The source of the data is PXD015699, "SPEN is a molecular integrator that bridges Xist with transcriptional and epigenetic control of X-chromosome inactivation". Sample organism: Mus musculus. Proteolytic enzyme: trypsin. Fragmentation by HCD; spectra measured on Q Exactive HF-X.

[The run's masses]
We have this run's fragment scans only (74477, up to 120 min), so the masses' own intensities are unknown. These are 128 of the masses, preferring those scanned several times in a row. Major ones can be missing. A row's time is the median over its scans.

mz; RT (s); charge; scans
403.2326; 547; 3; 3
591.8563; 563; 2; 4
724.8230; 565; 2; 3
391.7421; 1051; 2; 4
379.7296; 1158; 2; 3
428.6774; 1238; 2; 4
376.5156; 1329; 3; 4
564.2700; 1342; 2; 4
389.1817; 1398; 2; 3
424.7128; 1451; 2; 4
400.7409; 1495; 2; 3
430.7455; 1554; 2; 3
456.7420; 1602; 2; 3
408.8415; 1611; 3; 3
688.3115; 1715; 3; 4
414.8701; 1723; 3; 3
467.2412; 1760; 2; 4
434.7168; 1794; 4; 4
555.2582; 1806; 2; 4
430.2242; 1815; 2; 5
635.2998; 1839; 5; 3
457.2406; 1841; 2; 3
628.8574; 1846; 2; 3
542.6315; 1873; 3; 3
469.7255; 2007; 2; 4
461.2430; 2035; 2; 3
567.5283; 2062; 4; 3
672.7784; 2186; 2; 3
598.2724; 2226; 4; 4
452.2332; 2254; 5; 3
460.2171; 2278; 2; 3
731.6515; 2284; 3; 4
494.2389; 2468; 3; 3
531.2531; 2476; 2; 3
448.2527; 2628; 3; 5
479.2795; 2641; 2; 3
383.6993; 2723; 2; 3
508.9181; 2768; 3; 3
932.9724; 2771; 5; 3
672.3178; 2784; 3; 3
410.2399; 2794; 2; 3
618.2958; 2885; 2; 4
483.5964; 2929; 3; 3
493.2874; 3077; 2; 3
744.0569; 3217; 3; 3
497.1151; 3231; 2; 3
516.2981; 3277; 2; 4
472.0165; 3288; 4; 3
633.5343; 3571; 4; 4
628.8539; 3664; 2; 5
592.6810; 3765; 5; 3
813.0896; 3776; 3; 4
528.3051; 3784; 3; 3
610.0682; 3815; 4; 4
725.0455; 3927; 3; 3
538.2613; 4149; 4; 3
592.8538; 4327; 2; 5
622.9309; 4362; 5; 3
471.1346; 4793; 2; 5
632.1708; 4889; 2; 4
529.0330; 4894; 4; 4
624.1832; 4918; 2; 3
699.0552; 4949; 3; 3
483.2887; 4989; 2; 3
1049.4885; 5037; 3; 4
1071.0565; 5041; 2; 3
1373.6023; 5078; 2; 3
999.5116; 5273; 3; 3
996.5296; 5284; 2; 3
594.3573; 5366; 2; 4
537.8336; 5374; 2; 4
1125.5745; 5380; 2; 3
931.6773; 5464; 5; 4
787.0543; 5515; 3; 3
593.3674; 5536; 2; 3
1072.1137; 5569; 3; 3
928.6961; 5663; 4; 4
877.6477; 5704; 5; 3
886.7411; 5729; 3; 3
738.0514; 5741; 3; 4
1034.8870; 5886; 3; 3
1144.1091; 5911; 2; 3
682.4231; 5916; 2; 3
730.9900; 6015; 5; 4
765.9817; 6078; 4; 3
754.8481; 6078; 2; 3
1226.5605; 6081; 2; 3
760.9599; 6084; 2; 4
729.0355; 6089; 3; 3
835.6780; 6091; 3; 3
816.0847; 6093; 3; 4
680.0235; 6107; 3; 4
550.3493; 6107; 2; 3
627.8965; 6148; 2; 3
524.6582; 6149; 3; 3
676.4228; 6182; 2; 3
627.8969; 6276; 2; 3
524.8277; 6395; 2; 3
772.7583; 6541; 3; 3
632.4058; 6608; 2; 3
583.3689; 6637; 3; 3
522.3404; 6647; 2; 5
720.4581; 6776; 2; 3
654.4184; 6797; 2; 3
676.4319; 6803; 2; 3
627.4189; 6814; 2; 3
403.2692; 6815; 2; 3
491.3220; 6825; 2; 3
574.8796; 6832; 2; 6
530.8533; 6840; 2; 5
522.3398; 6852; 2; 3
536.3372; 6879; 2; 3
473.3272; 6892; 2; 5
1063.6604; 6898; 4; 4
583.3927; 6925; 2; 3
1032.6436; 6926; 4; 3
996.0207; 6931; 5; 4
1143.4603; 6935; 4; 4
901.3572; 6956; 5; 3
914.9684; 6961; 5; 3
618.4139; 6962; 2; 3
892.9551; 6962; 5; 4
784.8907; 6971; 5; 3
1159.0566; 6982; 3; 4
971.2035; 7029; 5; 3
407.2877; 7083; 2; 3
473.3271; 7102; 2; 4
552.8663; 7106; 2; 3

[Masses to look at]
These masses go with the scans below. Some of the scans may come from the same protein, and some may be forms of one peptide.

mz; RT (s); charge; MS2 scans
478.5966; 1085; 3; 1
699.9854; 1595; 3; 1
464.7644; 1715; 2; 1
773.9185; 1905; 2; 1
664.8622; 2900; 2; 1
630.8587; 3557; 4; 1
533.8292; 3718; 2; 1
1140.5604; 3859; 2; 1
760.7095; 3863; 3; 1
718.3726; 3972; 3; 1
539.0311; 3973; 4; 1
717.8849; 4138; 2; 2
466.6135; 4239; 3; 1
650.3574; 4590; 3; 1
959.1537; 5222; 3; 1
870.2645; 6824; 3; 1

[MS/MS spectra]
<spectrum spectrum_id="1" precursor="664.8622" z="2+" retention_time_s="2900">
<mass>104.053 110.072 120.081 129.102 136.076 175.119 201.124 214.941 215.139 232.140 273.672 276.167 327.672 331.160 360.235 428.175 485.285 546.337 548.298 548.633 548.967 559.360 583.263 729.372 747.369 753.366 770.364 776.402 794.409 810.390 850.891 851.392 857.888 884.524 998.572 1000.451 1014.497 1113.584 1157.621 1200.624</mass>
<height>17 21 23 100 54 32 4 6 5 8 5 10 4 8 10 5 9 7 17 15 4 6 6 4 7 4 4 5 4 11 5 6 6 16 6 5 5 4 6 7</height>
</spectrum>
Leading candidate: KSDNPLDIAVTR
Match confidence: 0.99
Protein: Bromodomain adjacent to zinc finger domain protein 2B (Baz2b, A2AUY4)
Fragment annotation: y1 175.119; y2 276.167; b3 331.160; b4-NH3 428.175; y10-H2O++ 548.298; y5 559.360; b7 770.364; y8 884.524; y9 998.572; y10 1113.584; y11 1200.624

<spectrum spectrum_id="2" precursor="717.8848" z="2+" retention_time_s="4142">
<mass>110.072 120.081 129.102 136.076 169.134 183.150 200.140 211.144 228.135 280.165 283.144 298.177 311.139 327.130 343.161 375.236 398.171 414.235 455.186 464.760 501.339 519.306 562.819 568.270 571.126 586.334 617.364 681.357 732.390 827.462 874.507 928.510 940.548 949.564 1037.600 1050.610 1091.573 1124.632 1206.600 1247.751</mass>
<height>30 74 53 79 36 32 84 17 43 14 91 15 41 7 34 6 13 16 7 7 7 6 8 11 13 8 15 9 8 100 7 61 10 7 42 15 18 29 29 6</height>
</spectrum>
Leading candidate: FYSPLPNDQLLK
Match confidence: 0.90
Protein: Bromodomain adjacent to zinc finger domain protein 2B (Baz2b, A2AUY4)
Fragment annotation: immonium F 120.081; y1-H2O 129.102; immonium Y 136.076; PL-CO internal 183.150; PL internal 211.144; SPL-H2O internal 280.165; a2 283.144; SPL internal 298.177; b2 311.139; PND internal 327.130; b3 398.171; y7++ 414.235; PNDQ internal 455.186; y4 501.339; y9++ 519.306; y10++ 562.819; PNDQL internal 568.270; PNDQLL internal 681.357; y7 827.462; y8 940.548; y9 1037.600; y10 1124.632

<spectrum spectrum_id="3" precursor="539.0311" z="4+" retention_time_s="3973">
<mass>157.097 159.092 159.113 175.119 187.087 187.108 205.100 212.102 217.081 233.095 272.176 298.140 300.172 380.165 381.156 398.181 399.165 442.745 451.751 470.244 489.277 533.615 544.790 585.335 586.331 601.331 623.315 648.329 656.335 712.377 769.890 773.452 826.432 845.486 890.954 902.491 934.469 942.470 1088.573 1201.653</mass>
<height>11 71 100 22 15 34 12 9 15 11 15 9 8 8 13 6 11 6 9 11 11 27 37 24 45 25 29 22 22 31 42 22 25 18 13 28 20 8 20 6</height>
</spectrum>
Leading candidate: SVVSEIDKNIEYMSNLRR
Match confidence: 0.99
Protein: Bromodomain adjacent to zinc finger domain protein 2B (Baz2b, A2AUY4)
Fragment annotation: a2 159.113; y1 175.119; b2 187.108; SE internal 217.081; y7++ 470.244; y15+++ 623.315; y10++ 648.329; y16+++ 656.335; y11++ 712.377; y12++ 769.890; y13++ 826.432; y14++ 890.954; y15++ 934.469
Further peaks fit a co-eluting peptide: QTWLWEEDRILK [z=3] - y6 773.452; y7 902.491; y8 1088.573; y9 1201.653

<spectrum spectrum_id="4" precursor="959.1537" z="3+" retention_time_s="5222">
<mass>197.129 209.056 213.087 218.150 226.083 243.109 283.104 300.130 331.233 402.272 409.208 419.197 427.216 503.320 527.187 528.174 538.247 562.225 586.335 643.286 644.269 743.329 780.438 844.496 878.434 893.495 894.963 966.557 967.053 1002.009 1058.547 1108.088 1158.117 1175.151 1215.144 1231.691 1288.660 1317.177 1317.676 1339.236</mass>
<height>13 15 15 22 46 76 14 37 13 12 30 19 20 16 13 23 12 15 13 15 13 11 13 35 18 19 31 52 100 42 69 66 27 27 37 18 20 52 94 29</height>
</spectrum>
Leading candidate: NQGFDVVLVDTAGRMQDNAPLMTALAK
Match confidence: 0.99
Protein: Signal recognition particle receptor subunit alpha (Srpra, Q9DBG7)
Fragment annotation: y2 218.150; b2-NH3 226.083; b2 243.109; b3-NH3 283.104; b3 300.130; y3 331.233; y4 402.272; y5 503.320; b5 562.225; b6-H2O 643.286; b6-NH3 644.269; b7-NH3 743.329; y8 844.496; y17++ 894.963; y19++ 1002.009; y20++ 1058.547; y21++ 1108.088; y23++ 1215.144; y24++ 1288.660; y25++ 1317.177; y25++ M+1 1317.676

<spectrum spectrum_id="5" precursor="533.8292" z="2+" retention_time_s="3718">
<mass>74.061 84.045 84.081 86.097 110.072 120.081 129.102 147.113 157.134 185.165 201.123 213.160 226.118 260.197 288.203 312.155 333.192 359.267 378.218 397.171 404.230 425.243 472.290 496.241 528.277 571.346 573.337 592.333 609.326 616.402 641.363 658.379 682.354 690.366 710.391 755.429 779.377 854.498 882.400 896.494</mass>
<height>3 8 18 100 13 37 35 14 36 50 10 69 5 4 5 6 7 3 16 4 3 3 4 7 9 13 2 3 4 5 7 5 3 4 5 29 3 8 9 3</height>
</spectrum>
Leading candidate: LVVPSPDVLK
Match confidence: 0.99
Protein: Bromodomain adjacent to zinc finger domain protein 2B (Baz2b, A2AUY4)
Fragment annotation: immonium K-NH3 84.081; immonium L/I 86.097; y1-H2O 129.102; y1 147.113; a2 185.165; b2 213.160; y2 260.197; PDV internal 312.155; y3 359.267; y7++ 378.218; PSPD internal 397.171; PDVL internal 425.243; PSPDV internal 496.241; y5 571.346; PSPDVL internal 609.326; y6 658.379; y7 755.429; y8 854.498
Further peaks fit a co-eluting peptide: ISDFGWSVHTPSLR [z=3] - b2 201.123; y2 288.203; y4 472.290; y5 573.337; y6 710.391; y8 896.494

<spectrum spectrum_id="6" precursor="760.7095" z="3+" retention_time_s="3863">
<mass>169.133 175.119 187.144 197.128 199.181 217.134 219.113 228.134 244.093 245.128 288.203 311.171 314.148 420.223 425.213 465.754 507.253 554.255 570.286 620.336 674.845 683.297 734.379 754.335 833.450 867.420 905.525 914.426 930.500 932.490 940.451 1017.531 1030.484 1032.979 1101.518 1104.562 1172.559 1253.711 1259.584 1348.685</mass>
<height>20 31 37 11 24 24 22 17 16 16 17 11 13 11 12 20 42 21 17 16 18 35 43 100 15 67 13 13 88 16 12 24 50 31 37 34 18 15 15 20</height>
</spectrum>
Leading candidate: INENVSSSTPFSSPVNLSTSGR
Match confidence: 0.99
Protein: Bromodomain adjacent to zinc finger domain protein 2B (Baz2b, A2AUY4)
Fragment annotation: PV-CO internal 169.133; y1 175.119; PV internal 197.128; PF-CO internal 217.134; b2 228.134; NE internal 244.093; PF internal 245.128; PVN internal 311.171; y4 420.223; y9++ 465.754; y5 507.253; b5 570.286; y6 620.336; y13++ 674.845; y7 734.379; y8 833.450; b9-H2O 914.426; y9 930.500; y10 1017.531; y11 1104.562; y13 1348.685

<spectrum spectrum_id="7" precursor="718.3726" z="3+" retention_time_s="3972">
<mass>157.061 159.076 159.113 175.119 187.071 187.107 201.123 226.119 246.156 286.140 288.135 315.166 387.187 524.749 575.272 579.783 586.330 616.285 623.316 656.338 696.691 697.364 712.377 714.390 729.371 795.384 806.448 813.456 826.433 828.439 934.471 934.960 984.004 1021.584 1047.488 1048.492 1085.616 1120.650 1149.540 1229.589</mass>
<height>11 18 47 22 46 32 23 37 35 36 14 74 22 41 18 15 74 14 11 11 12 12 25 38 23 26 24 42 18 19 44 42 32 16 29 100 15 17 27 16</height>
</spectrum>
The same neutral mass as scan 3, at another charge and at about the same time. Recurring here: that scan's b2, y1, y11++, y13++, y15++, y15+++ and y16+++.
Leading candidate: SVVSEIDKNIEYMSNLRR
Match confidence: 0.90
Protein: Bromodomain adjacent to zinc finger domain protein 2B (Baz2b, A2AUY4)
Fragment annotation: a2 159.113; y1 175.119; b2 187.107; y15+++ 623.316; y16+++ 656.338; y11++ 712.377; y13++ 826.433; y15++ 934.471; y16++ 984.004

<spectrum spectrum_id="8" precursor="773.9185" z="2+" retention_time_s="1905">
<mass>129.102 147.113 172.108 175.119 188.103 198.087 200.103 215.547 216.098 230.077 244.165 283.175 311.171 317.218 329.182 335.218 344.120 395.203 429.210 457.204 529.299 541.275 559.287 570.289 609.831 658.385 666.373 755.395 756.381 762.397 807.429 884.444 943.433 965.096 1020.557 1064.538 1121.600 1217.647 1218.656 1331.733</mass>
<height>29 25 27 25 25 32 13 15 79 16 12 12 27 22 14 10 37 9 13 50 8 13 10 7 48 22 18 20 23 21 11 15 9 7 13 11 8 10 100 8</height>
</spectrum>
Leading candidate: NTLPTK(+8)ETIEQEK(+8)
Match confidence: 0.99
Protein: Thymosin beta-10 (Tmsb10, Q6ZWY8)
Fragment annotation: a2 188.103; b2-H2O 198.087; b2 216.098; b3-H2O 311.171; b3 329.182; PTK(+8) internal 335.218; y3-NH3 395.203; y4 541.275; y10++ 609.831; y11++ 666.373; y6 755.395; y7 884.444; y8 1020.557; y9 1121.600; y10 1218.656; y11 1331.733

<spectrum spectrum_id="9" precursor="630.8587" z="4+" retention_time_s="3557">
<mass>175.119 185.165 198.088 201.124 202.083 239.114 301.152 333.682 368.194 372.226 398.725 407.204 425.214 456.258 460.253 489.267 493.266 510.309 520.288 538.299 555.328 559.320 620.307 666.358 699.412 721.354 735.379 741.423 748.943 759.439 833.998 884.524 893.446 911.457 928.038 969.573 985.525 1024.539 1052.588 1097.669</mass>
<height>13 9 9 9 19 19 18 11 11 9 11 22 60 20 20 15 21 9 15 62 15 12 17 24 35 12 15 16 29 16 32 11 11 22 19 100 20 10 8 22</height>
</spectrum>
Leading candidate: HTSVIQSTGLVSNVKPLSLVNQAK
Match confidence: 0.99
Protein: Bromodomain adjacent to zinc finger domain protein 2B (Baz2b, A2AUY4)
Fragment annotation: y2-NH3 201.124; SN internal 202.083; b2 239.114; VSN internal 301.152; b6++ 333.682; b7-H2O++ 368.194; b4-H2O 407.204; b4 425.214; y4 460.253; b5-H2O 520.288; b5 538.299; y5 559.320; b6 666.358; y13++ 699.412; b7-H2O 735.379; y7-H2O 741.423; y14++ 748.943; y7 759.439; y16++ 833.998; y17++ 884.524; b9-H2O 893.446; b9 911.457; y18++ 928.038; y9 969.573; b10 1024.539; y10 1097.669

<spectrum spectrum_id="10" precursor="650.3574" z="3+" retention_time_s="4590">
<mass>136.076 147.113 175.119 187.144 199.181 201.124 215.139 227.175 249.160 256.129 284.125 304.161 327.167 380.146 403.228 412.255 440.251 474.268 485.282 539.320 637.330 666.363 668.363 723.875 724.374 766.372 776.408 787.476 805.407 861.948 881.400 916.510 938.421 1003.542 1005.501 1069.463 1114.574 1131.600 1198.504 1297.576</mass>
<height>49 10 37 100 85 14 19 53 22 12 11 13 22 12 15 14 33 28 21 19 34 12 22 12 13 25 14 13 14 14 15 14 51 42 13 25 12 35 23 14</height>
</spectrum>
Leading candidate: LLLYDTVQSELEEKIR
Match confidence: 0.99
Protein: Breast cancer metastasis-suppressor 1-like protein (Brms1l, Q3U1T3)
Fragment annotation: immonium Y 136.076; y1 175.119; a2 199.181; b2 227.175; YDT internal 380.146; y11++ 666.363; y12++ 723.875; y12++ M+1 724.374; y13++ 805.407; y14++ 861.948; y7 916.510; y8 1003.542; y9-NH3 1114.574; y9 1131.600
Further peaks fit a co-eluting peptide: TIPGTALVEMGDEYAVER [z=3] - b2 215.139; y2 304.161; y3 403.228; y4 474.268; y5 637.330; y6 766.372; y7 881.400; y8 938.421; y9 1069.463; y10 1198.504; y11 1297.576

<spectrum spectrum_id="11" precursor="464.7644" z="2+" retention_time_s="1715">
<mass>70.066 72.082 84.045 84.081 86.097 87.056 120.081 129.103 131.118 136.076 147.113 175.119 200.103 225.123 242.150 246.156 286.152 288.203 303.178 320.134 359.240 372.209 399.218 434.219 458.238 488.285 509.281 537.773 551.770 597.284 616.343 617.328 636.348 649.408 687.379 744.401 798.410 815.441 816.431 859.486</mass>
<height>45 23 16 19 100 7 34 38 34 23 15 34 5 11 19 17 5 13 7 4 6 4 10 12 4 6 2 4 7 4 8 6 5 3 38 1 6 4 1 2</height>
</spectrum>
Leading candidate: LQAQEIAR
Match confidence: 0.99
Protein: Bromodomain adjacent to zinc finger domain protein 2B (Baz2b, A2AUY4)
Fragment annotation: immonium E-H2O 84.045; immonium L/I 86.097; y1 175.119; QA internal 200.103; b2-NH3 225.123; b2 242.150; y2 246.156; y3 359.240; y7-H2O++ 399.218; y4 488.285; y5 616.343; y6 687.379; y7-NH3 798.410; y7 815.441

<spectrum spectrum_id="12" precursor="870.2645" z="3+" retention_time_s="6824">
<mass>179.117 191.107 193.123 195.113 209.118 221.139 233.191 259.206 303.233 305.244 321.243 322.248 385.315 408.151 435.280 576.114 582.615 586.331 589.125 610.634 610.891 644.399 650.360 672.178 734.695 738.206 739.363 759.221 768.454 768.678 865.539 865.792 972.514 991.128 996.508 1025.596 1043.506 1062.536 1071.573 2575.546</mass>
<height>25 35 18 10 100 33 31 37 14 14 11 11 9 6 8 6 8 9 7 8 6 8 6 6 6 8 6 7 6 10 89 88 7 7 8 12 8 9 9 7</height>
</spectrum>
Leading candidate: unassigned

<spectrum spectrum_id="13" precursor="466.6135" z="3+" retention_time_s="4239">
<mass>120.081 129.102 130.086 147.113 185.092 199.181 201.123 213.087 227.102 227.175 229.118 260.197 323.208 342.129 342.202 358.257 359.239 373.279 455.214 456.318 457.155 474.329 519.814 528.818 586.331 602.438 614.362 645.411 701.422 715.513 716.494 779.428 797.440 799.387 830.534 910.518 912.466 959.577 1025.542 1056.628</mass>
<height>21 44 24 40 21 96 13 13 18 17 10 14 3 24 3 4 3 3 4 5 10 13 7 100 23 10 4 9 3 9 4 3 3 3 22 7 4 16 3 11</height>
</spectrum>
Leading candidate: IIDPEDLKTLLK
Match confidence: 0.99
Protein: Bromodomain adjacent to zinc finger domain protein 2B (Baz2b, A2AUY4)
Fragment annotation: y1-H2O 129.102; y1-NH3 130.086; y1 147.113; DP-CO internal 185.092; a2 199.181; ID-CO internal 201.123; DP internal 213.087; PE internal 227.102; b2 227.175; ID internal 229.118; y2 260.197; DPE internal 342.129; b3 342.202; y6++ 358.257; y3 373.279; IDPE internal 455.214; y4-H2O 456.318; DPED internal 457.155; y4 474.329; y9-H2O++ 519.814; y9++ 528.818; y10++ 586.331; y6 715.513; y7 830.534; y8 959.577; b9 1025.542; y9 1056.628

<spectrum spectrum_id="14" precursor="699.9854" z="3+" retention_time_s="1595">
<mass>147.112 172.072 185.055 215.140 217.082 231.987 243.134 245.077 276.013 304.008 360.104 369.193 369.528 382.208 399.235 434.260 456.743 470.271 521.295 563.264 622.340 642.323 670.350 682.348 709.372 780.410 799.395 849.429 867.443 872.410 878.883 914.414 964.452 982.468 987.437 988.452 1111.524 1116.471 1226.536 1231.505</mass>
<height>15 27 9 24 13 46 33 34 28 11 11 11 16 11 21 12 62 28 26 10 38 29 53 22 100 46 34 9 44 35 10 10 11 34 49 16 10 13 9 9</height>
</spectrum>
Leading candidate: KGNVAGDTEDEDSASTSSSLK
Match confidence: 0.99
Protein: Bromodomain adjacent to zinc finger domain protein 2B (Baz2b, A2AUY4)
Fragment annotation: y1 147.112; GN internal 172.072; DT internal 217.082; ED internal 245.077; DED internal 360.104; b4-NH3 382.208; b4 399.235; y4 434.260; b5 470.271; y5 521.295; y6 622.340; b7 642.323; y7 709.372; y8 780.410; y9-H2O 849.429; y9 867.443; b9 872.410; y10-H2O 964.452; y10 982.468; b10 987.437; b11 1116.471; y12 1226.536; b12 1231.505

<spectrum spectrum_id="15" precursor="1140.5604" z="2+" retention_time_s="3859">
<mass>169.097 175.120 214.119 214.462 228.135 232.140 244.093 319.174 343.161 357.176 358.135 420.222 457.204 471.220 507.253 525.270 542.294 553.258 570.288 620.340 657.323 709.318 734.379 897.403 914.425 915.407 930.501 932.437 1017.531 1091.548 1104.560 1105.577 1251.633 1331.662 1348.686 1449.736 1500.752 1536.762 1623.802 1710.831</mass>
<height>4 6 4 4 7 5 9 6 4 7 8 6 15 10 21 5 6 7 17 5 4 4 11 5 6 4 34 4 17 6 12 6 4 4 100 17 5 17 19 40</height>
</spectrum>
Same neutral mass as scan 6, at another charge and at about the same time. The peaks in common include that scan's y4, y5, y6, y7, y9, y10, y11 and y13.
Leading candidate: INENVSSSTPFSSPVNLSTSGR
Match confidence: 0.99
Protein: Bromodomain adjacent to zinc finger domain protein 2B (Baz2b, A2AUY4)
Fragment annotation: y1 175.120; NV internal 214.119; b2 228.135; y2 232.140; NE internal 244.093; y3 319.174; ENV internal 343.161; b3 357.176; NEN internal 358.135; y4 420.222; NENV internal 457.204; b4 471.220; y5 507.253; a5 542.294; b5-NH3 553.258; b5 570.288; y6 620.340; b6 657.323; y7 734.379; b9-H2O 914.425; b9-NH3 915.407; y9 930.501; b9 932.437; y10 1017.531; y11 1104.560; y12 1251.633; y13-NH3 1331.662; y13 1348.686; y14 1449.736; y15 1536.762; y16 1623.802; y17 1710.831

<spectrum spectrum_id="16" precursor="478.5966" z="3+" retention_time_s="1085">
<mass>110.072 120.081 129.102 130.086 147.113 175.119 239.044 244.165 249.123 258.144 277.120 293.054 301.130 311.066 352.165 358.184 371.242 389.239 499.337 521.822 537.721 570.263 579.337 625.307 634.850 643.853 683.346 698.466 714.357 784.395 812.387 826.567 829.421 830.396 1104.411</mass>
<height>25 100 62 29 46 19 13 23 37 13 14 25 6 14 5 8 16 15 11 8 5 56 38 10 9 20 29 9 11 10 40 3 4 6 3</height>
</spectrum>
Leading candidate: FEDSEKAKKPVR
Match confidence: 0.99
Protein: Signal recognition particle receptor subunit alpha (Srpra, Q9DBG7)
Fragment annotation: immonium F 120.081; y1 175.119; a2 249.123; b2 277.120; y3 371.242; y4 499.337; y9++ 521.822; y10++ 579.337; y11-H2O++ 634.850; y11++ 643.853; y6 698.466; y7 826.567

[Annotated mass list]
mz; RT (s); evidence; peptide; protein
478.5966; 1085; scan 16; FEDSEKAKKPVR; Srpra
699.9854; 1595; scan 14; KGNVAGDTEDEDSASTSSSLK; Baz2b
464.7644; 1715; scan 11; LQAQEIAR; Baz2b
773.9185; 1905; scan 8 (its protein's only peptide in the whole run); NTLPTK(+8)ETIEQEK(+8); Tmsb10 (rests on one peptide)
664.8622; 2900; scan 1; KSDNPLDIAVTR; Baz2b
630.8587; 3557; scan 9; HTSVIQSTGLVSNVKPLSLVNQAK; Baz2b
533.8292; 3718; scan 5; LVVPSPDVLK; Baz2b
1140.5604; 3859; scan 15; INENVSSSTPFSSPVNLSTSGR; Baz2b
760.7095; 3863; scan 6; INENVSSSTPFSSPVNLSTSGR; Baz2b
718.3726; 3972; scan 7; SVVSEIDKNIEYMSNLRR; Baz2b
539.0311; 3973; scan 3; SVVSEIDKNIEYMSNLRR; Baz2b
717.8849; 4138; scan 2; FYSPLPNDQLLK; Baz2b
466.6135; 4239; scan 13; IIDPEDLKTLLK; Baz2b
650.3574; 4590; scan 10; LLLYDTVQSELEEKIR; Brms1l
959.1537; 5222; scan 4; NQGFDVVLVDTAGRMQDNAPLMTALAK; Srpra
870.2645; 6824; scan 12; no label; -

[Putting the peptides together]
- Scans 1, 2, 3, 5, 6, 7, 9, 11, 13, 14 and 15: 9 peptides of Bromodomain adjacent to zinc finger domain protein 2B (Baz2b, A2AUY4). These scans cover residues 324-347, 354-363, 472-493, 806-813, 1143-1160, 1457-1468, 1641-1652, 1785-1796 and 1962-1982 of its 2123 residues.
- Scans 4 and 16: 2 peptides of Signal recognition particle receptor subunit alpha (Srpra, Q9DBG7). These scans cover residues 139-150 and 509-535 of its 636 residues.